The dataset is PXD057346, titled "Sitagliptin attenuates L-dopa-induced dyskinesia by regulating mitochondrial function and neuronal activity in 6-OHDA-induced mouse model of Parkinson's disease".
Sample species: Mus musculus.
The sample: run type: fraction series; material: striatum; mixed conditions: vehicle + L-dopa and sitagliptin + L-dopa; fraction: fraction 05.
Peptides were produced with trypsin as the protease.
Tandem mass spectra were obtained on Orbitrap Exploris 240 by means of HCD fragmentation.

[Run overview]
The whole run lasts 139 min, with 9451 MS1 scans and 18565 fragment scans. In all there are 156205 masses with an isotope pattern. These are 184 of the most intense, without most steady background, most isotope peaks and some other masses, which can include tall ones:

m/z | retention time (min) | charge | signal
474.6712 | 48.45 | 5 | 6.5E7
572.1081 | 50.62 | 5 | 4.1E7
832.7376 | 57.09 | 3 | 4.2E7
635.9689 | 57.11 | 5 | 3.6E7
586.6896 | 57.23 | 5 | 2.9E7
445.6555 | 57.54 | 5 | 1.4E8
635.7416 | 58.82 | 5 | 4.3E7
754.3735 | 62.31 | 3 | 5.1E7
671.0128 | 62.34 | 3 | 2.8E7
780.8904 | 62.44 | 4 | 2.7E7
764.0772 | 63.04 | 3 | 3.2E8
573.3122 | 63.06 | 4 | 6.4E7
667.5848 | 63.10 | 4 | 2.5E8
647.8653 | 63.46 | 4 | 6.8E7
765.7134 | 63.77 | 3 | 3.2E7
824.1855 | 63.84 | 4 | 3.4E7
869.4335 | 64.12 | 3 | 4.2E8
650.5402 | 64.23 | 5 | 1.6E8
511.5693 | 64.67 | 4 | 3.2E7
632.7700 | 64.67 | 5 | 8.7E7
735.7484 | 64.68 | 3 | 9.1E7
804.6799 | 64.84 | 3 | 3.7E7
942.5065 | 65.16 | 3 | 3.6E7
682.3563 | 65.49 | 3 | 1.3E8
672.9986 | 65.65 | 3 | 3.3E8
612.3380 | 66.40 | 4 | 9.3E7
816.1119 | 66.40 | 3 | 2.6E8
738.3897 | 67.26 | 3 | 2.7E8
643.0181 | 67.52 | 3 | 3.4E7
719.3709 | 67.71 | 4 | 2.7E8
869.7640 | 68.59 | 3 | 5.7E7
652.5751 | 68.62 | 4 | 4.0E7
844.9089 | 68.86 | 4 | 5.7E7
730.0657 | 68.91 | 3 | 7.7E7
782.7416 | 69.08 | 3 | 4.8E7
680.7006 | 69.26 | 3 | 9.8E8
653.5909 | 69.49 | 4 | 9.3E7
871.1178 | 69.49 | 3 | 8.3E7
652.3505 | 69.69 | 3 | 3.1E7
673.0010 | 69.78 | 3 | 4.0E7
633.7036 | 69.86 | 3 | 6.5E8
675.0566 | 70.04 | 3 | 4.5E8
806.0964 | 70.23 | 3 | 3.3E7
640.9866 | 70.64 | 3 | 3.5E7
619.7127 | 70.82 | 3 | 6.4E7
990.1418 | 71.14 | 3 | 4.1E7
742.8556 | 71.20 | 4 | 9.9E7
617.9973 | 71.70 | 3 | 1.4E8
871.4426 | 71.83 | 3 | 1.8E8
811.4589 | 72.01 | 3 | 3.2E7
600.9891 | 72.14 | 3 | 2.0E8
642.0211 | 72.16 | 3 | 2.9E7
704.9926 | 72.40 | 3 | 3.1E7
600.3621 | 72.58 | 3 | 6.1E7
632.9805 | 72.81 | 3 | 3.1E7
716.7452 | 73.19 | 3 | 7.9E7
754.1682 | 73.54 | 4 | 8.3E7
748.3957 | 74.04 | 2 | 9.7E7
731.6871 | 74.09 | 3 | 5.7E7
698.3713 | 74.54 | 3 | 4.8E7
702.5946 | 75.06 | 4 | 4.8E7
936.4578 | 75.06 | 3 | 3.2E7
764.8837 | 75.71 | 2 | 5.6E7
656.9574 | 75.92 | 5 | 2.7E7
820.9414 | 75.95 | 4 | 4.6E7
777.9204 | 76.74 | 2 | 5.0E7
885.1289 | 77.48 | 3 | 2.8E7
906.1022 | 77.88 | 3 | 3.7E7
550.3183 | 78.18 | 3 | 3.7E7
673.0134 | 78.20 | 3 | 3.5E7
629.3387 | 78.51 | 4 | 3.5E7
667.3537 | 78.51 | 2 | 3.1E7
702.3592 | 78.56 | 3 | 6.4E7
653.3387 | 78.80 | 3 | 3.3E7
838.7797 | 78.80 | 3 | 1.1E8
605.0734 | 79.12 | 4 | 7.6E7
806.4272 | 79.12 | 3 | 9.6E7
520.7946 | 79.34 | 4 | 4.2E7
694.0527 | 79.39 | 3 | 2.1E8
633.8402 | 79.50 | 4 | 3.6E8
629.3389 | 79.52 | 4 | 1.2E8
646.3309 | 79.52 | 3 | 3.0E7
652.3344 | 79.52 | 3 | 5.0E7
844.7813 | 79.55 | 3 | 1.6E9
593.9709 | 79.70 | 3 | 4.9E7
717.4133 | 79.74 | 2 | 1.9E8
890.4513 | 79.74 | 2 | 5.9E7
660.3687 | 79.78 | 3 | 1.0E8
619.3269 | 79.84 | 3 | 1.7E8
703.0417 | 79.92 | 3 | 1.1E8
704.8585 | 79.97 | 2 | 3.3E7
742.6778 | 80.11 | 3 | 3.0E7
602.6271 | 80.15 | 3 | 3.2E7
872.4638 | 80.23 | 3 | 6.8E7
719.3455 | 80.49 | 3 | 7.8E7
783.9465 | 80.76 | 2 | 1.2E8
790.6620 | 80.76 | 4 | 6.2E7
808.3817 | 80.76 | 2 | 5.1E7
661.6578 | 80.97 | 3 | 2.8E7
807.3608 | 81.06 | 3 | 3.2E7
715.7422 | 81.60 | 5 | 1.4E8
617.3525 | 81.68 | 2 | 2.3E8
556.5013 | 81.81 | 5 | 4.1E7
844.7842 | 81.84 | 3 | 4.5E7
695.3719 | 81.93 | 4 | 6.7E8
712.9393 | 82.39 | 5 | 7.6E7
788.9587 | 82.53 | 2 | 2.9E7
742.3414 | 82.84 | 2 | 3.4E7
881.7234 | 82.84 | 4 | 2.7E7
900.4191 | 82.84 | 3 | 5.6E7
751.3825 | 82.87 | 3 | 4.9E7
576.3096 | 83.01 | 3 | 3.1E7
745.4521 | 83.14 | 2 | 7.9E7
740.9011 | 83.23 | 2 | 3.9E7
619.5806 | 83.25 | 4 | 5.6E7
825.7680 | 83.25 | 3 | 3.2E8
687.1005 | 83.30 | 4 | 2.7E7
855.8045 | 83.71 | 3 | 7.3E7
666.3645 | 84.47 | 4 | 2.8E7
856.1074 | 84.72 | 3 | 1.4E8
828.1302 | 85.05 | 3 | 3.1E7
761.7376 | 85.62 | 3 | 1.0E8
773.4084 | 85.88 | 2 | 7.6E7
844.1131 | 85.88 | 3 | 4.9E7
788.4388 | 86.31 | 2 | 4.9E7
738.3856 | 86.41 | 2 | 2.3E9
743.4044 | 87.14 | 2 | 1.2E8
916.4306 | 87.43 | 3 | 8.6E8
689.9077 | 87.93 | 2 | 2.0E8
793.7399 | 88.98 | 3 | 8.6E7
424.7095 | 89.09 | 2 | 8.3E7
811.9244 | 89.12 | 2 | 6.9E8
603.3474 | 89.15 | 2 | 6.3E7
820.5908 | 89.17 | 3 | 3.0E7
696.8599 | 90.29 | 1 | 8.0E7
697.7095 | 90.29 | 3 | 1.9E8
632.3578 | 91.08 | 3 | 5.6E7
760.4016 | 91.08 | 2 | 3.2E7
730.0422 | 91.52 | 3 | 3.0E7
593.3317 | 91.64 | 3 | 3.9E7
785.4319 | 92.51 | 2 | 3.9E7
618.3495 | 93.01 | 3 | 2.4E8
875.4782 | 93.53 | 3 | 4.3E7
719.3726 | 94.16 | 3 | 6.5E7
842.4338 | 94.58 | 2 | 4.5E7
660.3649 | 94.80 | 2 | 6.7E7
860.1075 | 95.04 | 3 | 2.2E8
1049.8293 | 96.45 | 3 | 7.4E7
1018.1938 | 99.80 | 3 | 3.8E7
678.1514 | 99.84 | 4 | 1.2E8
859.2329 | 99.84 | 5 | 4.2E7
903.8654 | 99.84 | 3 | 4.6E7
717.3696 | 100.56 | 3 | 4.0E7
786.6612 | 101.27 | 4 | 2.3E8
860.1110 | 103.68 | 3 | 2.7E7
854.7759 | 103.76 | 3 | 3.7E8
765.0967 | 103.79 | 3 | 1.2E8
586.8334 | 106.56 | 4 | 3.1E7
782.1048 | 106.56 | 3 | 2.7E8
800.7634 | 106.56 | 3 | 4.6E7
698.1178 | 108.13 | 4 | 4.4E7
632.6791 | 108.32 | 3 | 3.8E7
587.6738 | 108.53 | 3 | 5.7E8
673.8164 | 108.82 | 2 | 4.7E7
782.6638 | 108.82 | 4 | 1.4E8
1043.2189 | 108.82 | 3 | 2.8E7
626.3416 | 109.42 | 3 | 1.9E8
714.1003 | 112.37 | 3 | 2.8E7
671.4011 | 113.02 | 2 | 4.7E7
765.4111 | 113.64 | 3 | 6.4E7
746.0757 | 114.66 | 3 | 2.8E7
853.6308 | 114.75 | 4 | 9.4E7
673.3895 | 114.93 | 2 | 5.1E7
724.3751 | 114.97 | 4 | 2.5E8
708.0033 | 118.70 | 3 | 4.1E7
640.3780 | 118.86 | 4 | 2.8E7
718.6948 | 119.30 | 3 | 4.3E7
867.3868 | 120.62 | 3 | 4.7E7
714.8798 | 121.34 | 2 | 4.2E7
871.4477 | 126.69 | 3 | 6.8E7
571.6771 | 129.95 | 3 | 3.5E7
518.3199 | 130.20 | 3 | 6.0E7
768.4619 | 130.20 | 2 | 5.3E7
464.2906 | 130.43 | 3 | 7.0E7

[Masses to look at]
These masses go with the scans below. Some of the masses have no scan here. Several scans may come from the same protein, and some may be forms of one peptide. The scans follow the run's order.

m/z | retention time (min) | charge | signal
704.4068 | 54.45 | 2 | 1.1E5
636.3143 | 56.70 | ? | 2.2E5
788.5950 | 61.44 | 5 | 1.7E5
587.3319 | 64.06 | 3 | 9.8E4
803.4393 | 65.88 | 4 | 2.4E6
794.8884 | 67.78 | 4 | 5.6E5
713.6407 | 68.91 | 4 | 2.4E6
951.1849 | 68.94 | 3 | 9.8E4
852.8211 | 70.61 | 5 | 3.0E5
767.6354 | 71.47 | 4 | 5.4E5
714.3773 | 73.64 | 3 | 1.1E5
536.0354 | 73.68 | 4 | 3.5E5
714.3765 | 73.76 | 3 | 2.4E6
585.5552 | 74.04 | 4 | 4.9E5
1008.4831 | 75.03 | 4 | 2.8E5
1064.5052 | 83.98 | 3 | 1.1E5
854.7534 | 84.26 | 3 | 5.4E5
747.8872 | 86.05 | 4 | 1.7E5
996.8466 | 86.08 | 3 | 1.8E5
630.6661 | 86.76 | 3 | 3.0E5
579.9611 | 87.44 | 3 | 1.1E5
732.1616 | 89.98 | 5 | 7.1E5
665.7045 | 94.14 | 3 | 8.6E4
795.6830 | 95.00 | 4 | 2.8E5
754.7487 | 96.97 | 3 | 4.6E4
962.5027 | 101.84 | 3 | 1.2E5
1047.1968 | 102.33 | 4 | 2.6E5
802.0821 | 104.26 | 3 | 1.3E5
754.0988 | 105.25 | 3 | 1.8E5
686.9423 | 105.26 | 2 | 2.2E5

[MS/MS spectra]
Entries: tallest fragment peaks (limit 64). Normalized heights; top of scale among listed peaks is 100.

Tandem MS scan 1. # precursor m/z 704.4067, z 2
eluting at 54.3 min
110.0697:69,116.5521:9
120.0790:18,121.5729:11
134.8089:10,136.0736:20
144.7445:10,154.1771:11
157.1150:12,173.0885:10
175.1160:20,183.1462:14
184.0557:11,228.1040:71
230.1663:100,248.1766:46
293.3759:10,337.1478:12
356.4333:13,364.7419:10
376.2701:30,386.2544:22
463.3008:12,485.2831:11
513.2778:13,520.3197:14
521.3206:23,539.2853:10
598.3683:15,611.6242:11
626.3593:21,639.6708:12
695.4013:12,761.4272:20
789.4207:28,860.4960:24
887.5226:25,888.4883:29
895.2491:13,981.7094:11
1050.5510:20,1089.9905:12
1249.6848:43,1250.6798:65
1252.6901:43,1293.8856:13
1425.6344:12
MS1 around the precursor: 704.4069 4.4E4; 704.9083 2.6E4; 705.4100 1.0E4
Interpretation: no confident match

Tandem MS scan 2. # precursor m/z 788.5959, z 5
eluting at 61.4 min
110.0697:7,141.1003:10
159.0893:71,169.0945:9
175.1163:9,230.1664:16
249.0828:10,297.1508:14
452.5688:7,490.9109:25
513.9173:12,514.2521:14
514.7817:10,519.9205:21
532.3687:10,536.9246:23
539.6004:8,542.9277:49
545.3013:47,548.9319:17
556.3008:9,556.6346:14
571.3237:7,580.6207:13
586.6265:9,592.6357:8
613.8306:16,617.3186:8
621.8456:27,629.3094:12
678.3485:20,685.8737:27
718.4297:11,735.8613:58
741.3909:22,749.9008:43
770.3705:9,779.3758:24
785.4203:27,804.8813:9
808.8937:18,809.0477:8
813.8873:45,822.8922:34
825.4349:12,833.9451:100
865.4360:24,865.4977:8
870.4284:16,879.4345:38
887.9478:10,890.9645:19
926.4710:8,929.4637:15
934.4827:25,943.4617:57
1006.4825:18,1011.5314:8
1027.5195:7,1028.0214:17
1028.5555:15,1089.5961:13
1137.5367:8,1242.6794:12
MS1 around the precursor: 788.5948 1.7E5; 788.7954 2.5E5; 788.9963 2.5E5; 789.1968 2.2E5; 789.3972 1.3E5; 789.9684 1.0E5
Interpretation: (+229.16)-C(+57.02)QVK(+229.16)DHEDSSLQWSNPAQQTLYFGEK(+229.16)R
Match probability: 0.99
From: Cell adhesion molecule 3 (Cadm3, Q99N28)
Marked peaks: imm H (110.0697), int PA-CO (141.1003), imm W (159.0893), int PA (169.0945), y1 (175.1163), cleaved tag (230.1664), int PAQ (297.1508), b7³⁺ (452.5688), b8³⁺ (490.9109), y6²⁺ (514.7817), b9³⁺ (519.9205), y2 (532.3687), b5²⁺ (545.3013), b10³⁺ (548.9319), y12³⁺ (556.3008), y12³⁺+i (556.6346), y7²⁺ (571.3237), b11³⁺ (586.6265), b6²⁺ (613.8306), b3 (617.3186), y8²⁺ (621.8456), b12³⁺ (629.3094), b7²⁺ (678.3485), y9²⁺ (685.8737), y4 (718.4297), b8²⁺ (735.8613), y10-NH3²⁺ (741.3909), y10²⁺ (749.9008), b9-H2O²⁺ (770.3705), b9²⁺ (779.3758), y11²⁺ (785.4203), b10-H2O²⁺ (813.8873), b10²⁺ (822.8922), y12-NH3²⁺ (825.4349), y12²⁺ (833.9451), y5 (865.4977), b11-H2O²⁺ (870.4284), b11²⁺ (879.4345), y13²⁺ (890.9645), y14²⁺ (934.4827), b12²⁺ (943.4617), y6-NH3 (1011.5314), y15²⁺ (1027.5195), y15²⁺+i (1028.0214), y6 (1028.5555), b5 (1089.5961), y8 (1242.6794)

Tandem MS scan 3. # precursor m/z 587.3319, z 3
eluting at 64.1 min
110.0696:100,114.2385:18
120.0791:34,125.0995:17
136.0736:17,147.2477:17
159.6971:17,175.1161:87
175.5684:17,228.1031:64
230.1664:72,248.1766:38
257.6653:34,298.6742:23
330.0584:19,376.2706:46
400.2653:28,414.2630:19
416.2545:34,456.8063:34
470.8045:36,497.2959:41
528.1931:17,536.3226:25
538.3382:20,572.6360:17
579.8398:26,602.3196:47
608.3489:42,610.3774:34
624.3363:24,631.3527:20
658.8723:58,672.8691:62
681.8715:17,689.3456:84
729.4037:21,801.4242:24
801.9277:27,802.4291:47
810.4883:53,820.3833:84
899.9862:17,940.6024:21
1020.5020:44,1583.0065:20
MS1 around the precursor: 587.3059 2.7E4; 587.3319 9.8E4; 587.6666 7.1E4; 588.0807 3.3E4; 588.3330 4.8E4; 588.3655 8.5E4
Interpretation: (+229.16)-QRLISLMSGELQR
Match probability: 0.99
From: C2 domain-containing protein 5 (C2cd5, Q7TPS5)
Marked peaks: y1 (175.1161), cleaved tag (230.1664), b2²⁺ (257.6653), b5²⁺ (414.2630), y3 (416.2545), b6²⁺ (470.8045), b2-NH3 (497.2959), b7²⁺ (536.3226), b8²⁺ (579.8398), y5 (602.3196), b9²⁺ (608.3489), b3-NH3 (610.3774), b10²⁺ (672.8691), y6 (689.3456), b11²⁺ (729.4037), b5-NH3 (810.4883), y7 (820.3833), b6 (940.6024), y9 (1020.5020)

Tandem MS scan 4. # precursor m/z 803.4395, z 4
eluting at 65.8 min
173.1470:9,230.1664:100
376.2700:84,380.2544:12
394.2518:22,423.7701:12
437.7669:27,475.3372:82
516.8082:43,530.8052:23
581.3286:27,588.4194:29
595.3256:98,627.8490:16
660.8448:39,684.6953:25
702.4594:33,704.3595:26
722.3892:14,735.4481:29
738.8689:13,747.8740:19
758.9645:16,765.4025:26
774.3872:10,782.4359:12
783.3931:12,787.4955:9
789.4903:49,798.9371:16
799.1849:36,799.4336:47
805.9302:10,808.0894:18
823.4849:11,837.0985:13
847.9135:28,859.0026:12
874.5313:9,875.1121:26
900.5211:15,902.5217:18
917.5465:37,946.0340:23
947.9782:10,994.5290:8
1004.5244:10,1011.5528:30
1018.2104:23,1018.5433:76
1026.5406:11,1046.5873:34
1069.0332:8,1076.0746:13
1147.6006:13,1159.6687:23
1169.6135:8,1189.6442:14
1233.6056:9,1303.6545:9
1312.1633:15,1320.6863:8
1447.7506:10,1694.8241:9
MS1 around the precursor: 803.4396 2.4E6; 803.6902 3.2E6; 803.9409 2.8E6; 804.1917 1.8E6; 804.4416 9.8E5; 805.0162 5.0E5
Interpretation: (+229.16)-AK(+229.16)ESWEMSSAEK(+229.16)LEQSNIVK(+229.16)
Match probability: 0.98
From: Peptidyl-prolyl cis-trans isomerase FKBP4 (Fkbp4, P30416)
Marked peaks: cleaved tag (230.1664), y1 (376.2700), b3²⁺ (394.2518), b4²⁺ (437.7669), y2 (475.3372), b5²⁺ (530.8052), y3 (588.4194), b6²⁺ (595.3256), b7²⁺ (660.8448), b12³⁺ (684.6953), y4 (702.4594), b8²⁺ (704.3595), b13³⁺ (722.3892), b9-H2O²⁺ (738.8689), b9²⁺ (747.8740), y9²⁺ (758.9645), b14³⁺ (765.4025), b10-H2O²⁺ (774.3872), b10²⁺ (783.3931), b3 (787.4955), y5 (789.4903), prec-H2O⁴⁺ (798.9371), prec-NH3⁴⁺ (799.1849), prec-NH3⁴⁺+i (799.4336), b15³⁺ (808.0894), y10²⁺ (823.4849), b16³⁺ (837.0985), b11²⁺ (847.9135), y11²⁺ (859.0026), b4 (874.5313), b17³⁺ (875.1121), y6-NH3 (900.5211), y12²⁺ (902.5217), y6 (917.5465), y13²⁺ (946.0340), y14²⁺ (1011.5528), b12²⁺ (1026.5406), y7 (1046.5873), y15²⁺ (1076.0746), b14²⁺ (1147.6006), y8 (1159.6687), b6 (1189.6442), b7-NH3 (1303.6545), b17²⁺ (1312.1633), b7 (1320.6863), b11 (1694.8241)

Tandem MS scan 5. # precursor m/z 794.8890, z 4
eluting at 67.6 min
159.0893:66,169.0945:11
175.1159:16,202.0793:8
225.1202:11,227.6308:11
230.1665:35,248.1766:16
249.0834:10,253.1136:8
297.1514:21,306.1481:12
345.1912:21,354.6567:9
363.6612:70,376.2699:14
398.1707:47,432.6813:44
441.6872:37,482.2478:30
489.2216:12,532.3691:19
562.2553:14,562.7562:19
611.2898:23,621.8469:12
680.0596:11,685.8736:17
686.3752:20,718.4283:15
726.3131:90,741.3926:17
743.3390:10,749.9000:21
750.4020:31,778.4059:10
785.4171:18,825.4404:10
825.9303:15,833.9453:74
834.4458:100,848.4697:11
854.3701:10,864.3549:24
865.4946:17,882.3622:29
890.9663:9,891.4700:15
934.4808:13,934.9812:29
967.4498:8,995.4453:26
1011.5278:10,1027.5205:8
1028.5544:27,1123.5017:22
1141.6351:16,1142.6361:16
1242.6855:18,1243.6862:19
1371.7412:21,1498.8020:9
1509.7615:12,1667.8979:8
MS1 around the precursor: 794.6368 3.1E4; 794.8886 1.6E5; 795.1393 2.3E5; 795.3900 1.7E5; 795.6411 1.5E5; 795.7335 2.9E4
Compared with scan 2, the neutral mass is about 762.42 Da lighter. Shared peaks include scan 2's y8²⁺, y9²⁺, y10²⁺, y11²⁺, y12²⁺, y13²⁺, y14²⁺ and y15²⁺. Shifted by that mass, divided by the ion's charge: scan 2's b9²⁺ to 398.1707 (b5²⁺ here), b10²⁺ to 441.6872 (b6²⁺ here), b12²⁺ to 562.2553 (b8²⁺ here).
Interpretation: (+229.16)-DHEDS(-18.01)SLQWSNPAQQTLYFGEK(+229.16)R
Match probability: 0.80
Competing matches: (+229.16)-DHEDSS(-18.01)LQWSNPAQQTLYFGEK(+229.16)R [0.05]
From: Cell adhesion molecule 3 (Cadm3, Q99N28)
Marked peaks, assuming the first: imm W (159.0893), int PA (169.0945), y1 (175.1159), int SN (202.0793), cleaved tag (230.1665), int PAQ (297.1514), b3²⁺ (306.1481), b1 (345.1912), b4-H2O²⁺ (354.6567), b4²⁺ (363.6612), b5²⁺ (398.1707), b6-H2O²⁺ (432.6813), b6²⁺ (441.6872), b2 (482.2478), b7-H2O²⁺ (489.2216), y2 (532.3691), b8²⁺ (562.2553), b8²⁺+i (562.7562), b3 (611.2898), y8²⁺ (621.8469), y9²⁺ (685.8736), y9²⁺+i (686.3752), y4 (718.4283), b4 (726.3131), y10-NH3²⁺ (741.3926), y10²⁺ (749.9000), y10²⁺+i (750.4020), y11²⁺ (785.4171), y12²⁺ (833.9453), y12²⁺+i (834.4458), y5-NH3 (848.4697), a6 (854.3701), b6-H2O (864.3549), y5 (865.4946), b6 (882.3622), y13²⁺ (890.9663), y13²⁺+i (891.4700), y14²⁺ (934.4808), y14²⁺+i (934.9812), a7 (967.4498), b7 (995.4453), y6-NH3 (1011.5278), y15²⁺ (1027.5205), y6 (1028.5544), b8 (1123.5017), y7 (1141.6351), y7+i (1142.6361), y8 (1242.6855), y8+i (1243.6862), y10 (1498.8020)

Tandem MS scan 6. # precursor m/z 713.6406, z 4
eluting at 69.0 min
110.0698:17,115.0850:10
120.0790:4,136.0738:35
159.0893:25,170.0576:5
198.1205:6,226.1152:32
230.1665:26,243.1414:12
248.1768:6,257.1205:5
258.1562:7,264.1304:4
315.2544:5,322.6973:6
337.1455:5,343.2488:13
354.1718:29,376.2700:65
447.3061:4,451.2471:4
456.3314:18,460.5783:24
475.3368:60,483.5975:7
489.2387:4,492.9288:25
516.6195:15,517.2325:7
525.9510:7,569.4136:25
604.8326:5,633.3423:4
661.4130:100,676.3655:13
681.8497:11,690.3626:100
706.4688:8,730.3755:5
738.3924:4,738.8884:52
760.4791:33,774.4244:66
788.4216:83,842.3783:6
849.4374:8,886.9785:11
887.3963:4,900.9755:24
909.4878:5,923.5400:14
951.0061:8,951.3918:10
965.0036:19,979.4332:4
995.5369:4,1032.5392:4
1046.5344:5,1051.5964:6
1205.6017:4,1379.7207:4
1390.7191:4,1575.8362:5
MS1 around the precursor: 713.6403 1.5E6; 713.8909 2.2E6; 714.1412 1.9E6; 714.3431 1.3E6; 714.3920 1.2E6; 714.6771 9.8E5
Interpretation: (+229.16)-LLLHC(+57.02)EGRGNPVPQQYVWVK(+229.16)
Match probability: 0.99
From: Cell adhesion molecule 3 (Cadm3, Q99N28)
Marked peaks: imm H (110.0698), imm Y (136.0738), imm W (159.0893), int PQ-CO (198.1205), int PQ (226.1152), cleaved tag (230.1665), int QQ (257.1205), a1 (315.2544), y3-NH3²⁺ (322.6973), b1 (343.2488), int PQQ (354.1718), y1 (376.2700), b2 (456.3314), b10³⁺ (460.5783), y2 (475.3368), b11³⁺ (492.9288), int PQQY (517.2325), b12³⁺ (525.9510), b3 (569.4136), b8²⁺ (604.8326), b9²⁺ (633.3423), y3 (661.4130), b10-NH3²⁺ (681.8497), b10²⁺ (690.3626), b4 (706.4688), b11-NH3²⁺ (730.3755), b11²⁺ (738.8884), y4 (760.4791), b12²⁺ (788.4216), b14²⁺ (900.9755), y5 (923.5400), b15²⁺ (965.0036), b6 (995.5369), b16²⁺ (1046.5344), y6 (1051.5964), b10 (1379.7207), b12 (1575.8362)

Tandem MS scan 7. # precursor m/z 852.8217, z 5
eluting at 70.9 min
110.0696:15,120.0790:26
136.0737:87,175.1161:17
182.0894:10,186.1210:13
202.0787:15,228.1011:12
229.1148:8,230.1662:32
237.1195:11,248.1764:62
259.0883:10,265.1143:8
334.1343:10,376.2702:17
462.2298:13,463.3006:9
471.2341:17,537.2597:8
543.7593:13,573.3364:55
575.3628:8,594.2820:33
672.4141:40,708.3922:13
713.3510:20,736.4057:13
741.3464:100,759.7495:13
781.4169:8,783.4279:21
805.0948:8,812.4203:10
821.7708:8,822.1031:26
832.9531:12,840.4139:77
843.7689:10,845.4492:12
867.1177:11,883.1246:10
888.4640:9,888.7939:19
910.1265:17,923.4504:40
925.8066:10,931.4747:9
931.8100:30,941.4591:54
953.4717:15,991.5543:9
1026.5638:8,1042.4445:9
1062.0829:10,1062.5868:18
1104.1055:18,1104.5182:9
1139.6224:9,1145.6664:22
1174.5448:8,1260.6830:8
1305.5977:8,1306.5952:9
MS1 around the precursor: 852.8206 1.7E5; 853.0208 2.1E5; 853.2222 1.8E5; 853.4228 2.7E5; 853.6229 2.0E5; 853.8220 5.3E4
Interpretation: (+229.16)-SRC(+57.02)FGFVTYSNVEEADAAMAASPHAVDGNTVELK(+229.16)R selected as M+2
Match probability: 0.55
Competing matches: other [0.45]
From: Heterogeneous nuclear ribonucleoprotein A0 (Hnrnpa0, Q9CX86), if the peptide is right
Marked peaks: imm H (110.0696), imm F (120.0790), imm Y (136.0737), y1 (175.1161), cleaved tag (230.1662), y8²⁺ (573.3364), y13²⁺ (832.9531), y8 (1145.6664), y9 (1260.6830)

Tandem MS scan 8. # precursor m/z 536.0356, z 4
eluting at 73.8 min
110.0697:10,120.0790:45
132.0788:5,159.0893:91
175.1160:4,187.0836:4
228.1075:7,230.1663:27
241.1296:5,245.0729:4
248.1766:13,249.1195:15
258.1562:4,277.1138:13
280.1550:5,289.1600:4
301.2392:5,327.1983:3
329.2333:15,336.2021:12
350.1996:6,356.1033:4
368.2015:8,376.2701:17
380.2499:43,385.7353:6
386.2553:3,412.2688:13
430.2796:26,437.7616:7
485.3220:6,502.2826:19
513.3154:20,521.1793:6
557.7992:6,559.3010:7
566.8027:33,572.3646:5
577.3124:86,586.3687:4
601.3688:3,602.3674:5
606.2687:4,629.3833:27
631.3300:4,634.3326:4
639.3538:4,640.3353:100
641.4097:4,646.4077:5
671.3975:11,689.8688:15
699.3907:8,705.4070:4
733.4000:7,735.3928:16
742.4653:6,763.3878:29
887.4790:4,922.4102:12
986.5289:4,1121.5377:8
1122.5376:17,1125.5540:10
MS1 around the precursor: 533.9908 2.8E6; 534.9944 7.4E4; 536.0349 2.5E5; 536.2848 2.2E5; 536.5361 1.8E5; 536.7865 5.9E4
Interpretation: (+229.16)-VTM(+15.99)WVFEEDIGGRK(+229.16)
Match probability: 0.99
From: Glycerol-3-phosphate dehydrogenase [NAD(+)], cytoplasmic (Gpd1, P13707)
Marked peaks: imm F (120.0790), imm W (159.0893), cleaved tag (230.1663), int ED (245.0729), int FE-CO (249.1195), int FE (277.1138), a1 (301.2392), b1 (329.2333), y1 (376.2701), y5²⁺ (380.2499), b2-H2O (412.2688), b2 (430.2796), y6²⁺ (437.7616), y7²⁺ (502.2826), b3-CH4SO (513.3154), int FEED (521.1793), y8-H2O²⁺ (557.7992), b3-H2O (559.3010), y8²⁺ (566.8027), y3-NH3 (572.3646), b3 (577.3124), y4-NH3 (629.3833), y9-H2O²⁺ (631.3300), y9²⁺ (640.3353), y4 (646.4077), y10²⁺ (689.8688), b4-CH4SO (699.3907), a4 (735.3928), y5-NH3 (742.4653), b4 (763.3878), y7-NH3 (986.5289)

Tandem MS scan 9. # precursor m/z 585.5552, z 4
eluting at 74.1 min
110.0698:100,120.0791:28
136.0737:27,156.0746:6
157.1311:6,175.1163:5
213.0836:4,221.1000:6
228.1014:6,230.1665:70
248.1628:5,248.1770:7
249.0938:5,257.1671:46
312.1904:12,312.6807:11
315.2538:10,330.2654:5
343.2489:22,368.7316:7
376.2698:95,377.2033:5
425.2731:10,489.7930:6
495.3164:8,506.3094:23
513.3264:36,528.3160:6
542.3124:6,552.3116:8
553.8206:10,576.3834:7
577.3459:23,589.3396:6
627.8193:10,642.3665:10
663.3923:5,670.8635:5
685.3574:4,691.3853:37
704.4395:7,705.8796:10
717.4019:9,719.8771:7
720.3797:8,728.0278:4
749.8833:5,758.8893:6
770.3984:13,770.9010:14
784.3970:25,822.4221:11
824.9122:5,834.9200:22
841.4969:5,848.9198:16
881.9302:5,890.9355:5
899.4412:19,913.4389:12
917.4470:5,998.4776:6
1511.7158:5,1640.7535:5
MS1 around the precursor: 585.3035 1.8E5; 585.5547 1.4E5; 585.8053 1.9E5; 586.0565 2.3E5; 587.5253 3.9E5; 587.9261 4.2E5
Interpretation: (+229.16)-LYANMFERLAEEEHK(+229.16) selected as M+1
Match probability: 0.99
From: Peptidyl-prolyl cis-trans isomerase FKBP4 (Fkbp4, P30416)
Marked peaks: imm H (110.0698), imm F (120.0791), imm Y (136.0737), cleaved tag (230.1665), y2²⁺ (257.1671), y3-H2O²⁺ (312.6807), a1 (315.2538), b1 (343.2489), y1 (376.2698), y4-H2O²⁺ (377.2033), y2-H2O (495.3164), b2 (506.3094), y2 (513.3264), b3 (577.3459), b8²⁺ (627.8193), y3 (642.3665), a4 (663.3923), y9²⁺ (685.3574), b4 (691.3853), b10²⁺ (719.8771), b10²⁺+i (720.3797), y10-H2O²⁺ (749.8833), y10²⁺ (758.8893), b11²⁺ (784.3970), b5 (822.4221), b12²⁺ (848.9198), b13²⁺ (913.4389), y14²⁺ (998.4776)

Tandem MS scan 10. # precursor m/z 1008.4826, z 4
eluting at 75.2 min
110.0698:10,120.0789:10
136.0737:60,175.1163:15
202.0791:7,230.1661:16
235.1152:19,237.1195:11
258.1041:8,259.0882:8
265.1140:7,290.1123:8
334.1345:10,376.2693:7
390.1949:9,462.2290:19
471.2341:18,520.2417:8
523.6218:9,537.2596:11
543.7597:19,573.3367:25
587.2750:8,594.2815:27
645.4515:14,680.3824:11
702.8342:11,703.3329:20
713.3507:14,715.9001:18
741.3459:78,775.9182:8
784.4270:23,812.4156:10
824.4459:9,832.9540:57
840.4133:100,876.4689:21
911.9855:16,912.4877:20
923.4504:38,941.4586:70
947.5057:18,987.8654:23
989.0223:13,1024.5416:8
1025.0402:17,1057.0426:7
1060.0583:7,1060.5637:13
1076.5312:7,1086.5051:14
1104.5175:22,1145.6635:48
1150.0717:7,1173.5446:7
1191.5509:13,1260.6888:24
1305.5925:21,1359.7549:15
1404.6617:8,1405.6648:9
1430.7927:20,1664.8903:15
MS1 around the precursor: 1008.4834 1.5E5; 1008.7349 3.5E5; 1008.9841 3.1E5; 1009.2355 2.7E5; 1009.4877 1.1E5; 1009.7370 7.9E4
Interpretation: (+229.16)-C(+57.02)FGFVTYSNVEEADAAM(+15.99)AASPHAVDGNTVELK(+229.16)R
Match probability: 0.99
From: Heterogeneous nuclear ribonucleoprotein A0 (Hnrnpa0, Q9CX86)
Marked peaks: imm H (110.0698), imm F (120.0789), imm Y (136.0737), y1 (175.1163), int SN (202.0791), cleaved tag (230.1661), int PH (235.1152), int TY-CO (237.1195), int ADA (258.1041), int EE (259.0882), int TY (265.1140), int AAM(+15.99) (290.1123), b1 (390.1949), int PHAVD (520.2417), b2 (537.2596), y8²⁺ (573.3367), b3 (594.2815), y3 (645.4515), y10²⁺ (680.3824), a4 (713.3507), y11²⁺ (715.9001), b4 (741.3459), y12-NH3²⁺ (775.9182), y12²⁺ (784.4270), a5 (812.4156), y13-NH3²⁺ (824.4459), y13²⁺ (832.9540), b5 (840.4133), y14²⁺ (876.4689), y15²⁺ (911.9855), y15²⁺+i (912.4877), b6-H2O (923.4504), b6 (941.4586), y16²⁺ (947.5057), a7 (1076.5312), b7-H2O (1086.5051), b7 (1104.5175), y8 (1145.6635), b8-H2O (1173.5446), b8 (1191.5509), y9 (1260.6888), b9 (1305.5925), y10 (1359.7549), b10 (1404.6617), b10+i (1405.6648), y11 (1430.7927), y13 (1664.8903)

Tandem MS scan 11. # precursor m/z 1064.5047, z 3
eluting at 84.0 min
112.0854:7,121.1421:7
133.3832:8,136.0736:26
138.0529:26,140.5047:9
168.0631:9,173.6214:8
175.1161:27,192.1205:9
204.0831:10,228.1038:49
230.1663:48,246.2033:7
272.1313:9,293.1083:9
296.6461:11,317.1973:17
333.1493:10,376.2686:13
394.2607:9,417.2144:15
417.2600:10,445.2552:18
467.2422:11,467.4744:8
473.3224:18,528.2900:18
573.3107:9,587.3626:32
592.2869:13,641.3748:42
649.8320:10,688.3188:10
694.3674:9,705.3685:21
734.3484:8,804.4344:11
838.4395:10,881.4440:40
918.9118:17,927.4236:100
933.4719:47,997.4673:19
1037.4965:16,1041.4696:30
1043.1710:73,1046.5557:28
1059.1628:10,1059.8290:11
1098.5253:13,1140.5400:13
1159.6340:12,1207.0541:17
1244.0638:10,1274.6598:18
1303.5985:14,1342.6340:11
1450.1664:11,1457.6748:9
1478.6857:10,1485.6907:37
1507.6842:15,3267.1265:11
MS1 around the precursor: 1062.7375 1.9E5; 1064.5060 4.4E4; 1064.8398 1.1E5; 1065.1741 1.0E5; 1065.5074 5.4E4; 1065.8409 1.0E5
Interpretation: (+229.16)-SQM(+15.99)IYEIIDNSQGFYVC(+57.02)PVERQNR
Match probability: 0.90
From: Phosphoserine aminotransferase (Psat1, Q99K85)
Marked peaks: imm R-NH3 (112.0854), imm Y (136.0736), y1 (175.1161), cleaved tag (230.1663), y2-NH3 (272.1313), b1 (317.1973), int QGF (333.1493), y3 (417.2144), a2 (417.2600), b2 (445.2552), b3-CH4SO (528.2900), y4 (573.3107), b3 (592.2869), b4-CH4SO (641.3748), b4 (705.3685), y11²⁺ (734.3484), b5-CH4SO (804.4344), y7-NH3 (881.4440), y15-NH3²⁺ (918.9118), y15²⁺ (927.4236), b6-CH4SO (933.4719), b6 (997.4673), y8-NH3 (1041.4696), prec-CH4SO³⁺ (1043.1710), b7-CH4SO (1046.5557), y9-NH3 (1140.5400), b8-CH4SO (1159.6340), y20²⁺ (1244.0638), b9-CH4SO (1274.6598), y10-NH3 (1303.5985), y12-NH3 (1507.6842)

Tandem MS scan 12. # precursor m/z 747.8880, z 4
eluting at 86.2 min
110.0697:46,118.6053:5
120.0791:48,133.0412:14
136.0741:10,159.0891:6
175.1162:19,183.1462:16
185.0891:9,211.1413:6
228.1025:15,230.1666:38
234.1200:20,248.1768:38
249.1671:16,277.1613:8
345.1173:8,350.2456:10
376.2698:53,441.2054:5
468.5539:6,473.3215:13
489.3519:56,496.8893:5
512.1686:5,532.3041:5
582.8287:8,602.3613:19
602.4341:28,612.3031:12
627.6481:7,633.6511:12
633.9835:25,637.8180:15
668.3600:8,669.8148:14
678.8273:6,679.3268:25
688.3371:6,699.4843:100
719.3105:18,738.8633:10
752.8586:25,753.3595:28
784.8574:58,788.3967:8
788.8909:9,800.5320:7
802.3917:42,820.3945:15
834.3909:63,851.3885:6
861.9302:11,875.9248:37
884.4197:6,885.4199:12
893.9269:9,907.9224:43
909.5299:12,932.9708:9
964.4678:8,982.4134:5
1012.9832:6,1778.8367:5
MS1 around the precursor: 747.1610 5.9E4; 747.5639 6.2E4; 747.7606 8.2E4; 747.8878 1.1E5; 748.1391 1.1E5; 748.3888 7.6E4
Interpretation: (+229.16)-EMNDM(+15.99)K(+229.16)DTEVFIC(+57.02)TTPLLK(+229.16)
Match probability: 0.95
Competing matches: (+229.16)-EM(+15.99)NDMK(+229.16)DTEVFIC(+57.02)TTPLLK(+229.16) [0.05]
From: 5'(3')-deoxyribonucleotidase, cytosolic type (Nt5c, Q9JM14)
Marked peaks, assuming the first: imm F (120.0791), imm C(cam) (133.0412), int PL-CO (183.1462), int PL (211.1413), cleaved tag (230.1666), y4²⁺ (350.2456), y1 (376.2698), y2 (489.3519), y3 (602.4341), b6²⁺ (612.3031), b7²⁺ (669.8148), y4 (699.4843), b4 (719.3105), b9²⁺ (784.8574), y5 (800.5320), b10²⁺ (834.3909), b11²⁺ (907.9224), b12²⁺ (964.4678)

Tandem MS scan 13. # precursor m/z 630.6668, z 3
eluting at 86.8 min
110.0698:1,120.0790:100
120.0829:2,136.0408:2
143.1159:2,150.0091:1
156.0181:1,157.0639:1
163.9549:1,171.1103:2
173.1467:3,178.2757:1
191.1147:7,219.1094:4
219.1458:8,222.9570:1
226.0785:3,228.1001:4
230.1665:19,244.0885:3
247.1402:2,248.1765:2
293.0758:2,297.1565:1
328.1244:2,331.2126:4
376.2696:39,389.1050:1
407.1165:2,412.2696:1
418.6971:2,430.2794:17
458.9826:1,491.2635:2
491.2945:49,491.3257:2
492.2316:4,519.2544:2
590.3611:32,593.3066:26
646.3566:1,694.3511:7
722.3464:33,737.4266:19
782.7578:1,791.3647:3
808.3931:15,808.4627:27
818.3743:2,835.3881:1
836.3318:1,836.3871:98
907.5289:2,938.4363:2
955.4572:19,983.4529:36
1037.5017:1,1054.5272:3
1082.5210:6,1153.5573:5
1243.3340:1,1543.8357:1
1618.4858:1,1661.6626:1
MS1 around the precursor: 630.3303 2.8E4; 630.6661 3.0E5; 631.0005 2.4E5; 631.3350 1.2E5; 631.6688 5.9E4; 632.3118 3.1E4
Interpretation: (+229.16)-TVM(+31.99)ENFVAFVDK(+229.16)
Match probability: 0.90
From: Albumin (ALB, P02769, Bos taurus), a common contaminant
Marked peaks: imm F (120.0790), int VA-CO (143.1159), int VA (171.1103), int AF-CO (191.1147), int AF (219.1094), int FV-CO (219.1458), int EN-H2O (226.0785), cleaved tag (230.1665), int EN (244.0885), int FV (247.1402), int M(+31.99)E (293.0758), b1 (331.2126), y1 (376.2696), int M(+31.99)EN-H2O (389.1050), int M(+31.99)EN (407.1165), b2-H2O (412.2696), b2 (430.2794), y2 (491.2945), y3 (590.3611), b3 (593.3066), a4 (694.3511), b4 (722.3464), y4 (737.4266), a5 (808.3931), y5 (808.4627), b5-H2O (818.3743), b5 (836.3871), y6 (907.5289), a6 (955.4572), b6 (983.4529), a7 (1054.5272), b7 (1082.5210), b8 (1153.5573)

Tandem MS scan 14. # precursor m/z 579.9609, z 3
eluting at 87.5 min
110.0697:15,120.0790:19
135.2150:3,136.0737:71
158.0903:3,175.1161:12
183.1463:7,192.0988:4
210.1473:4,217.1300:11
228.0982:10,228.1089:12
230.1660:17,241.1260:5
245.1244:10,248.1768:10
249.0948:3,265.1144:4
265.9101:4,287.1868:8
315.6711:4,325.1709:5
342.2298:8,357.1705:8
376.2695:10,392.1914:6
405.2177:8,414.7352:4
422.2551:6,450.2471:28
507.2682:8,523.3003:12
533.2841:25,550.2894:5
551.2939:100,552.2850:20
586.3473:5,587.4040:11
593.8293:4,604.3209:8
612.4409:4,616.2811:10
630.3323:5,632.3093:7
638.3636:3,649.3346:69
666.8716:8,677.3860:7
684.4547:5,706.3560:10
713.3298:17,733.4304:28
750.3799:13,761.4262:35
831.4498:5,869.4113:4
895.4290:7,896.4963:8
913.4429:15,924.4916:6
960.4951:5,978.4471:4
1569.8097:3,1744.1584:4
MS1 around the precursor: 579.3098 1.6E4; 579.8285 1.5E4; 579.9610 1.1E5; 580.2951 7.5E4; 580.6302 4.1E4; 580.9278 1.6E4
Interpretation: (+229.16)-GYTPIYTPFFM(+15.99)R
Match probability: 0.99
From: Serine--tRNA ligase, cytoplasmic (Sars1, P26638)
Marked peaks: imm F (120.0790), imm Y (136.0737), y1-NH3 (158.0903), y1 (175.1161), int PF-CO (217.1300), cleaved tag (230.1660), int PF (245.1244), int YT (265.1144), b1 (287.1868), y5-CH4SO²⁺ (325.1709), y5²⁺ (357.1705), int PFF (392.1914), y3-CH4SO (405.2177), a2 (422.2551), b2 (450.2471), a3 (523.3003), b3-H2O (533.2841), b3 (551.2939), y4-CH4SO (552.2850), y4 (616.2811), b4-H2O (630.3323), y5-CH4SO (649.3346), y5 (713.3298), a5 (733.4304), y6-CH4SO (750.3799), b5 (761.4262), a6 (896.4963), y7-CH4SO (913.4429), b6 (924.4916)

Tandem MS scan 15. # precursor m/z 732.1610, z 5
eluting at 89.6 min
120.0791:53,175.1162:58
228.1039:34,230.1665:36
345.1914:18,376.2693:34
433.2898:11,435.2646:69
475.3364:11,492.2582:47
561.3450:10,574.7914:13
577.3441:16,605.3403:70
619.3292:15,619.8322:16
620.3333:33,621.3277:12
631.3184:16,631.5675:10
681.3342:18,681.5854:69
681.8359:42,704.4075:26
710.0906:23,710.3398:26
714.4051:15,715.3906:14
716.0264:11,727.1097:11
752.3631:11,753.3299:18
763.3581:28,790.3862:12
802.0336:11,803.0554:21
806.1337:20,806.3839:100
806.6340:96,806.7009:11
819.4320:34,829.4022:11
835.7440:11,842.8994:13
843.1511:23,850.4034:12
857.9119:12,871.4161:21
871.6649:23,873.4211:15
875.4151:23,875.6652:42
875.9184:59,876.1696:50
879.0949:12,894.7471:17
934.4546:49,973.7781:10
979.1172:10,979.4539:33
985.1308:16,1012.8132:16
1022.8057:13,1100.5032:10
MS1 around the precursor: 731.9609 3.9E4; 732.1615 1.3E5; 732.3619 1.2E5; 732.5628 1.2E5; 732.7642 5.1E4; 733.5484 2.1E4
Interpretation: not identified

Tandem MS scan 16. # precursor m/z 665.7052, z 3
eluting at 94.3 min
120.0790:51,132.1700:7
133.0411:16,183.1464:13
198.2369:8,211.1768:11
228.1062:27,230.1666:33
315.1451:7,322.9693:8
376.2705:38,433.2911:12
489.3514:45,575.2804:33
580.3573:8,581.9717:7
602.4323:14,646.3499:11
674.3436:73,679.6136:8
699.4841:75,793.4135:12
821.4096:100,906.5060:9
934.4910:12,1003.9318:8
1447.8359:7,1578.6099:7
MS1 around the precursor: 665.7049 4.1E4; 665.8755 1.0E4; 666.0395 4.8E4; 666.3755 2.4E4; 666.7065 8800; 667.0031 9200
Relative to scan 12, this peptide measures about 993.43 Da lighter. The peaks in common include that scan's y1, y2, y3 and y4.
Interpretation: (+229.16)-DTEVFIC(+57.02)TTPLLK(+229.16)
Match probability: 0.99
From: 5'(3')-deoxyribonucleotidase, cytosolic type (Nt5c, Q9JM14)
Marked peaks: imm F (120.0790), imm C(cam) (133.0411), cleaved tag (230.1666), y1 (376.2705), y2 (489.3514), b3 (575.2804), y3 (602.4323), a4 (646.3499), b4 (674.3436), y4 (699.4841), a5 (793.4135), b5 (821.4096), b6 (934.4910)

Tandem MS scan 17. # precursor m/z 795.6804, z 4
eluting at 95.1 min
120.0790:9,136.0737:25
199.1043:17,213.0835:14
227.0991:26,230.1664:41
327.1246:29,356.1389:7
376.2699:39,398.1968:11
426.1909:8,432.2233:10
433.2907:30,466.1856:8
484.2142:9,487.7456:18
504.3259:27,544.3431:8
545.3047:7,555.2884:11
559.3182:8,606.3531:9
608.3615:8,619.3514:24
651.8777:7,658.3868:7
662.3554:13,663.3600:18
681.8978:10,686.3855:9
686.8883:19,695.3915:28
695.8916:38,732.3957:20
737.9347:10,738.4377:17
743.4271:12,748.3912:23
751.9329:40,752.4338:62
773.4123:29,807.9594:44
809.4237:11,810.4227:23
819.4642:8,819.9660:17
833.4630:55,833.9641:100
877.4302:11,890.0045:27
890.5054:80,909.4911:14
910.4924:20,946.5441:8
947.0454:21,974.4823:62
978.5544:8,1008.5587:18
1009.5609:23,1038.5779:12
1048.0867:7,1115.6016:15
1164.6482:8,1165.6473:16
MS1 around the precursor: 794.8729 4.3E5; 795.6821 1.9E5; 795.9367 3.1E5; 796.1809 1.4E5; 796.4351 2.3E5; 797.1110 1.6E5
Interpretation: (+229.16)-LSEVAK(+229.16)ESSIYLIGGSIPEEDAGK(+229.16)
Match probability: 0.90
From: Omega-amidase NIT2 (Nit2, Q9JHW2)
Marked peaks: imm Y (136.0737), cleaved tag (230.1664), int PEE (356.1389), y1 (376.2699), y2 (433.2907), y7²⁺ (487.7456), y3 (504.3259), b3 (559.3182), b7²⁺ (608.3615), y4 (619.3514), b8²⁺ (651.8777), b4 (658.3868), b9-H2O²⁺ (686.3855), b9²⁺ (695.3915), b9²⁺+i (695.8916), b10-NH3²⁺ (743.4271), y5 (748.3912), b10²⁺ (751.9329), b10²⁺+i (752.4338), b11²⁺ (833.4630), b11²⁺+i (833.9641), y6 (877.4302), b12²⁺ (890.0045), b13²⁺ (946.5441), y7 (974.4823), b16-NH3²⁺ (1038.5779)

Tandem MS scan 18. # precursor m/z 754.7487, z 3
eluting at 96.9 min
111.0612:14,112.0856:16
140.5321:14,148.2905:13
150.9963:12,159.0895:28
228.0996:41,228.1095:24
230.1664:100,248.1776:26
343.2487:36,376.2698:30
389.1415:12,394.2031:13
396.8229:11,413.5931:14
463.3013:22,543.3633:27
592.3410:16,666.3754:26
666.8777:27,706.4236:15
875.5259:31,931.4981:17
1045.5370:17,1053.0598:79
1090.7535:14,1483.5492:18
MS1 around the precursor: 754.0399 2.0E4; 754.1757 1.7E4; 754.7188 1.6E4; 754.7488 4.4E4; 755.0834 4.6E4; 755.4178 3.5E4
Interpretation: (+229.16)-LLSWSDNWRGIIESK(+229.16)
Match probability: 0.99
From: 5'(3')-deoxyribonucleotidase, cytosolic type (Nt5c, Q9JM14)
Marked peaks: imm R-NH3 (112.0856), imm W (159.0895), cleaved tag (230.1664), b1 (343.2487), y1 (376.2698), int WSD (389.1415), y2 (463.3013), b3 (543.3633), y3 (592.3410), y9²⁺ (666.3754), y9²⁺+i (666.8777), y6 (875.5259), b6 (931.4981), b7 (1045.5370)

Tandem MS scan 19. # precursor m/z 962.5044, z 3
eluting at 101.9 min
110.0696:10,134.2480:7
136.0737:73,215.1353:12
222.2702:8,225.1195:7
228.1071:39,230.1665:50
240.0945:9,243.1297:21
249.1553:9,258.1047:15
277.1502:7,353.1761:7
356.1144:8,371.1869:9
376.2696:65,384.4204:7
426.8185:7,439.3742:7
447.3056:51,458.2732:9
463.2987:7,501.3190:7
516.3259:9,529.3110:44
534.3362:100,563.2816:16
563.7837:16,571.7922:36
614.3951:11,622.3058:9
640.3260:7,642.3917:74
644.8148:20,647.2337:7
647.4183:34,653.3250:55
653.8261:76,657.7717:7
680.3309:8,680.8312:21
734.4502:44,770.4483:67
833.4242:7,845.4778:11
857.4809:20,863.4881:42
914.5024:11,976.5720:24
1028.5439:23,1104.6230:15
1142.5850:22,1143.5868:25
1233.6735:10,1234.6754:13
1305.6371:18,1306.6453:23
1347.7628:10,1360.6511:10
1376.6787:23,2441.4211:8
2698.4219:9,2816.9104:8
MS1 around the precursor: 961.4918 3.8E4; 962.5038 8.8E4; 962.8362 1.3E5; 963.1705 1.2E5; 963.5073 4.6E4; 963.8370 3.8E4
Interpretation: (+229.16)-VEAIQSGNNYAYLEQLESLSAK(+229.16)
Match probability: 0.99
From: Lysine-specific demethylase 5A (Kdm5a, Q3UXZ9)
Marked peaks: imm Y (136.0737), int LE-CO (215.1353), int LE-H2O (225.1195), cleaved tag (230.1665), int EQ-H2O (240.0945), int LE (243.1297), int YL-CO (249.1553), int EQ (258.1047), int YL (277.1502), int LEQ-H2O (353.1761), int LEQ (371.1869), y1 (376.2696), y2 (447.3056), b2 (458.2732), a3 (501.3190), y3-H2O (516.3259), b3 (529.3110), y3 (534.3362), a4 (614.3951), b4 (642.3917), y4 (647.4183), y5 (734.4502), b5 (770.4483), y6-H2O (845.4778), b6 (857.4809), y6 (863.4881), b7 (914.5024), y7 (976.5720), b8 (1028.5439), y8 (1104.6230), b9 (1142.5850), b9+i (1143.5868), y9 (1233.6735), y9+i (1234.6754), b10 (1305.6371), b10+i (1306.6453), b11 (1376.6787)

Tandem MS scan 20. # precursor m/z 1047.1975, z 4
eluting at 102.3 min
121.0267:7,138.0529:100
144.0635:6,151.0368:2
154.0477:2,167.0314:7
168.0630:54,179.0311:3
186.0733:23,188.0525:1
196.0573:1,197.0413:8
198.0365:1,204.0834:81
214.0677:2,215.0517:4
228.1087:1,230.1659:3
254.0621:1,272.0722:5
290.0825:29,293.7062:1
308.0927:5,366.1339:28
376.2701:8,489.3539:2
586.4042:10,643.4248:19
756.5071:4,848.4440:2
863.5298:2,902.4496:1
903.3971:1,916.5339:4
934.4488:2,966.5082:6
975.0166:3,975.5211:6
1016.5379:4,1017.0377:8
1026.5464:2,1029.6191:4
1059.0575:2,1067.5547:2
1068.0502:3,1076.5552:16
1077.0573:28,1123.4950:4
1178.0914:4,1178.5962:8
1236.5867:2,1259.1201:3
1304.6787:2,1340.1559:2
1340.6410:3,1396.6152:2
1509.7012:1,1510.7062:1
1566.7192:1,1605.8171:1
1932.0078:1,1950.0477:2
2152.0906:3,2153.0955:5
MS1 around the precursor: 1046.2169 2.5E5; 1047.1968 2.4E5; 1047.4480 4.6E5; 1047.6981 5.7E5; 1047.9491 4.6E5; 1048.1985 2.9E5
Interpretation: (+229.16)-NSTLC(+57.02)DLC(+57.02)IGPLK(+229.16), glycosylated (about 2237 Da of glycan, composition uncertain)
Match probability: 0.90
From: Serotransferrin (Tf, Q921I1)
Marked peaks: ox HexNAc fragment (138.0529), ox HexNAc fragment (144.0635), ox HexNAc-2H2O (168.0630), ox HexNAc-H2O (186.0733), ox HexNAc (204.0834), cleaved tag (230.1659), ox NeuGc-H2O (290.0825), y3²⁺ (293.7062), ox NeuGc (308.0927), ox HexHexNAc (366.1339), y1 (376.2701), y2 (489.3539), y3 (586.4042), y4 (643.4248), y5 (756.5071), b6-NH3 (903.3971), y6 (916.5339), Y0²⁺ (975.0166), Y0²⁺+i (975.5211), y7 (1029.6191), Y1²⁺ (1076.5552), Y1²⁺+i (1077.0573), Y2²⁺ (1178.0914), Y2²⁺+i (1178.5962), Y3²⁺ (1259.1201), y9 (1304.6787), Y4²⁺ (1340.1559)

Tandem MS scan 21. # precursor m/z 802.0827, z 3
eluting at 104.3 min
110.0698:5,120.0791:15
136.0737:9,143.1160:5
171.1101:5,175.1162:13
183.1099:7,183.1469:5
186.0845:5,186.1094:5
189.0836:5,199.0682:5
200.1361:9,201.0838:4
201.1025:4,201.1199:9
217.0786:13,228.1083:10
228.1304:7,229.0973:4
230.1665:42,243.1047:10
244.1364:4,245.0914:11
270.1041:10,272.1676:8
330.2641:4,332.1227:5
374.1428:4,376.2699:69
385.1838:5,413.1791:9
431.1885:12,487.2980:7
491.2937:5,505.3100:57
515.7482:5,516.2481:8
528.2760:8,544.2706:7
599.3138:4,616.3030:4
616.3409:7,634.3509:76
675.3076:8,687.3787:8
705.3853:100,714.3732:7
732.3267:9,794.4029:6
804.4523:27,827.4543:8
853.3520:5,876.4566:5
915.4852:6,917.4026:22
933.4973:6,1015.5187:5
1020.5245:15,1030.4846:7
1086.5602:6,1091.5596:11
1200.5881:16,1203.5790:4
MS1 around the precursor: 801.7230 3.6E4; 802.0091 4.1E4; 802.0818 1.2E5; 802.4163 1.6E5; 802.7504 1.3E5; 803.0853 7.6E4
Interpretation: LGIPM(+15.99)SVLMGANIASEVAEEK(+229.16)
Match probability: 0.95
From: Glycerol-3-phosphate dehydrogenase [NAD(+)], cytoplasmic (Gpd1, P13707)
Marked peaks: a2 (143.1160), b2 (171.1101), int AN (186.0845), int SE-CO (189.0836), int SE-H2O (199.0682), int NI-CO (200.1361), int AE (201.0838), int SE (217.0786), int NI (228.1304), cleaved tag (230.1665), int GAN (243.1047), int PM(+15.99) (245.0914), int PM(+15.99)S (332.1227), int MGAN (374.1428), y1 (376.2699), int PM(+15.99)SV (431.1885), y2-H2O (487.2980), y2 (505.3100), b5 (528.2760), int PM(+15.99)SVL (544.2706), y3-H2O (616.3409), y3 (634.3509), int PM(+15.99)SVLM (675.3076), y4-H2O (687.3787), y4 (705.3853), b7 (714.3732), y5 (804.4523), b8 (827.4543), y6-H2O (915.4852), y6 (933.4973), b10 (1015.5187), y7 (1020.5245), b11 (1086.5602), y8 (1091.5596), b12 (1200.5881)

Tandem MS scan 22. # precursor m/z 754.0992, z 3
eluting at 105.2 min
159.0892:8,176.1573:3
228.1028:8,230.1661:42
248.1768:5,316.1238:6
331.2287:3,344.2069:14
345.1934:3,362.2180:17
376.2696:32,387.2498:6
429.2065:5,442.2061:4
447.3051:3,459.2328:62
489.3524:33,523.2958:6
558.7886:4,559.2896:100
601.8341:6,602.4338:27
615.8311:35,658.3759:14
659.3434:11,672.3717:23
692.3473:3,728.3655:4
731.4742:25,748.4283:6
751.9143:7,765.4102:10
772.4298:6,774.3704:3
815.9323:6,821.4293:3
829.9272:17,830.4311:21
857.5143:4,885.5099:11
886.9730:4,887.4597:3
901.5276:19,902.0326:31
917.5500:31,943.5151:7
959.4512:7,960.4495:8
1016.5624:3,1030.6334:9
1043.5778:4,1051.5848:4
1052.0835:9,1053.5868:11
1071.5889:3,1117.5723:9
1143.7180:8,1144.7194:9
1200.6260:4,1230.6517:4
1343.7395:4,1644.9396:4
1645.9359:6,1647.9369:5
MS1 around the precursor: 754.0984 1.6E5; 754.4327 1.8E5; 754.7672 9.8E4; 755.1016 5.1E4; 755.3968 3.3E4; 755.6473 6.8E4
Interpretation: (+229.16)-NN(+0.98)GK(+229.16)EDLIWEILK(+229.16)
Match probability: 0.98
From: Serotransferrin (Tf, Q921I1)
Marked peaks: imm W (159.0892), cleaved tag (230.1661), int WE (316.1238), b1 (344.2069), y1 (376.2696), int IWE (429.2065), b2-NH3 (442.2061), b2 (459.2328), y2 (489.3524), b6²⁺ (559.2896), y3 (602.4338), b7²⁺ (615.8311), int N(+0.98)GK(+229.16)E (659.3434), b8²⁺ (672.3717), y4 (731.4742), prec-NH3³⁺ (748.4283), b9²⁺ (765.4102), b10²⁺ (829.9272), b10²⁺+i (830.4311), y11²⁺ (901.5276), y11²⁺+i (902.0326), y5 (917.5500), y6 (1030.6334), b6 (1117.5723), y7 (1143.7180), y7+i (1144.7194), b7 (1230.6517), b8 (1343.7395)

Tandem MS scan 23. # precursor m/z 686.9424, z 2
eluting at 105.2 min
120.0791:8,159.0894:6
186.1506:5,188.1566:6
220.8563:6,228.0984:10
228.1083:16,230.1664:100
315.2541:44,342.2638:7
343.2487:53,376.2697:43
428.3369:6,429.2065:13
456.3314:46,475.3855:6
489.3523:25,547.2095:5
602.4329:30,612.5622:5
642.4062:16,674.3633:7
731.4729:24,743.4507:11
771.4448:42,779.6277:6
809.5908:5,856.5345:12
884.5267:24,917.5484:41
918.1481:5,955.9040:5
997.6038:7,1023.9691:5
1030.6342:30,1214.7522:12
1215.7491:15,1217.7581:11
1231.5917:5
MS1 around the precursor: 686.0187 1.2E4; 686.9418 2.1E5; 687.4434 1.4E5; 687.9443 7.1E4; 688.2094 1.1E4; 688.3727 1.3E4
Compared with scan 22, the neutral mass is about 887.41 Da lighter. Shared peaks include scan 22's y1, y2, y3, y4, y5 and y6. Moved by the same mass: that scan's b7 to 343.2487 (b1 here), b8 to 456.3314 (b2 here).
Interpretation: (+229.16)-LIWEILK(+229.16)
Match probability: 0.55
Competing matches: (+229.16)-IIWELIK(+229.16) [0.35]
From: Serotransferrin (Tf, Q921I1) (or a close relative)
Marked peaks, assuming the first: imm W (159.0894), cleaved tag (230.1664), a1 (315.2541), b1 (343.2487), y1 (376.2697), a2 (428.3369), int IWE (429.2065), b2 (456.3314), y2 (489.3523), y3 (602.4329), b3 (642.4062), y4 (731.4729), a4 (743.4507), b4 (771.4448), a5 (856.5345), b5 (884.5267), y5 (917.5484), b6 (997.6038), y6 (1030.6342)

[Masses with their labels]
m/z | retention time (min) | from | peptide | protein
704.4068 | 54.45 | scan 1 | unlabelled | -
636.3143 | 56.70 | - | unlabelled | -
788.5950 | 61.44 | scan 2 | (+229.16)-C(+57.02)QVK(+229.16)DHEDSSLQWSNPAQQTLYFGEK(+229.16)R | Cadm3
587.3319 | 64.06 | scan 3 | (+229.16)-QRLISLMSGELQR | C2cd5
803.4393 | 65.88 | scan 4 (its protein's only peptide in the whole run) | (+229.16)-AK(+229.16)ESWEMSSAEK(+229.16)LEQSNIVK(+229.16) | Fkbp4 (rests on one peptide)
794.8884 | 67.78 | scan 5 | (+229.16)-DHEDS(-18.01)SLQWSNPAQQTLYFGEK(+229.16)R (site uncertain) | Cadm3
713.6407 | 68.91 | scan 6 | (+229.16)-LLLHC(+57.02)EGRGNPVPQQYVWVK(+229.16) | Cadm3
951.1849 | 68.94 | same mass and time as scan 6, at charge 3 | (+229.16)-LLLHC(+57.02)EGRGNPVPQQYVWVK(+229.16) | Cadm3
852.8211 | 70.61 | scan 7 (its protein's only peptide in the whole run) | (+229.16)-SRC(+57.02)FGFVTYSNVEEADAAMAASPHAVDGNTVELK(+229.16)R selected as M+2 (uncertain) | Hnrnpa0, if the peptide is right (rests on one peptide)
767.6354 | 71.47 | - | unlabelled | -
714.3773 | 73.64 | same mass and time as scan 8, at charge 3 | (+229.16)-VTM(+15.99)WVFEEDIGGRK(+229.16) | Gpd1
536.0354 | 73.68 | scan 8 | (+229.16)-VTM(+15.99)WVFEEDIGGRK(+229.16) | Gpd1
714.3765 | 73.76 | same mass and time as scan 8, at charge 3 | (+229.16)-VTM(+15.99)WVFEEDIGGRK(+229.16) | Gpd1
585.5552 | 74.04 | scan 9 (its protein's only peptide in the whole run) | (+229.16)-LYANMFERLAEEEHK(+229.16) selected as M+1 | Fkbp4 (rests on one peptide)
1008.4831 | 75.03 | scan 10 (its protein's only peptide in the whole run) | (+229.16)-C(+57.02)FGFVTYSNVEEADAAM(+15.99)AASPHAVDGNTVELK(+229.16)R | Hnrnpa0 (rests on one peptide)
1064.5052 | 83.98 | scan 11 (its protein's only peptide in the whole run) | (+229.16)-SQM(+15.99)IYEIIDNSQGFYVC(+57.02)PVERQNR | Psat1 (rests on one peptide)
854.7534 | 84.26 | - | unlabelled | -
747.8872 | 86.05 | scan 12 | (+229.16)-EMNDM(+15.99)K(+229.16)DTEVFIC(+57.02)TTPLLK(+229.16) (site uncertain) | Nt5c
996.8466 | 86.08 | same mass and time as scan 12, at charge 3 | (+229.16)-EMNDM(+15.99)K(+229.16)DTEVFIC(+57.02)TTPLLK(+229.16) (site uncertain) | Nt5c
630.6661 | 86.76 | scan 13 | (+229.16)-TVM(+31.99)ENFVAFVDK(+229.16) | ALB of Bos taurus, a contaminant
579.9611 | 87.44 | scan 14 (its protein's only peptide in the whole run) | (+229.16)-GYTPIYTPFFM(+15.99)R | Sars1 (rests on one peptide)
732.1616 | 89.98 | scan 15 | unlabelled | -
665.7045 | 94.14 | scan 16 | (+229.16)-DTEVFIC(+57.02)TTPLLK(+229.16) | Nt5c
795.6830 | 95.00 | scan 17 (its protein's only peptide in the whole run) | (+229.16)-LSEVAK(+229.16)ESSIYLIGGSIPEEDAGK(+229.16) | Nit2 (rests on one peptide)
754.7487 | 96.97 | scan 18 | (+229.16)-LLSWSDNWRGIIESK(+229.16) | Nt5c
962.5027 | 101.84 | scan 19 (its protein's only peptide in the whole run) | (+229.16)-VEAIQSGNNYAYLEQLESLSAK(+229.16) | Kdm5a (rests on one peptide)
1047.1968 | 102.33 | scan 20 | (+229.16)-NSTLC(+57.02)DLC(+57.02)IGPLK(+229.16), glycosylated (about 2237 Da of glycan, composition uncertain) | Tf
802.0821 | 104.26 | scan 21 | LGIPM(+15.99)SVLMGANIASEVAEEK(+229.16) | Gpd1
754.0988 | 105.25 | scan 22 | (+229.16)-NN(+0.98)GK(+229.16)EDLIWEILK(+229.16) | Tf
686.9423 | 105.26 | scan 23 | (+229.16)-LIWEILK(+229.16) (I or L uncertain) | Tf (or a close relative)

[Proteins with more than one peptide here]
- Scans 2, 5 and 6: 3 peptides of Cell adhesion molecule 3 (Cadm3, Q99N28). These scans cover residues 48-74 and 248-267 of its 396 residues.
- Scans 4 and 9: 2 peptides of Peptidyl-prolyl cis-trans isomerase FKBP4 (Fkbp4, P30416). These scans cover residues 255-274 and 410-424 of its 458 residues.
- Scans 8 and 21: 2 peptides of Glycerol-3-phosphate dehydrogenase [NAD(+)], cytoplasmic (Gpd1, P13707). These scans cover residues 36-49 and 140-160 of its 349 residues.
- Scans 12, 16 and 18: 3 peptides of 5'(3')-deoxyribonucleotidase, cytosolic type (Nt5c, Q9JM14). These scans cover residues 88-106 and 182-196 of its 200 residues.
- Scans 20, 22 and 23: 3 peptides of Serotransferrin (Tf, Q921I1). These scans cover residues 275-287 and 513-525 of its 697 residues. 1 of the peptides could also come from a close relative.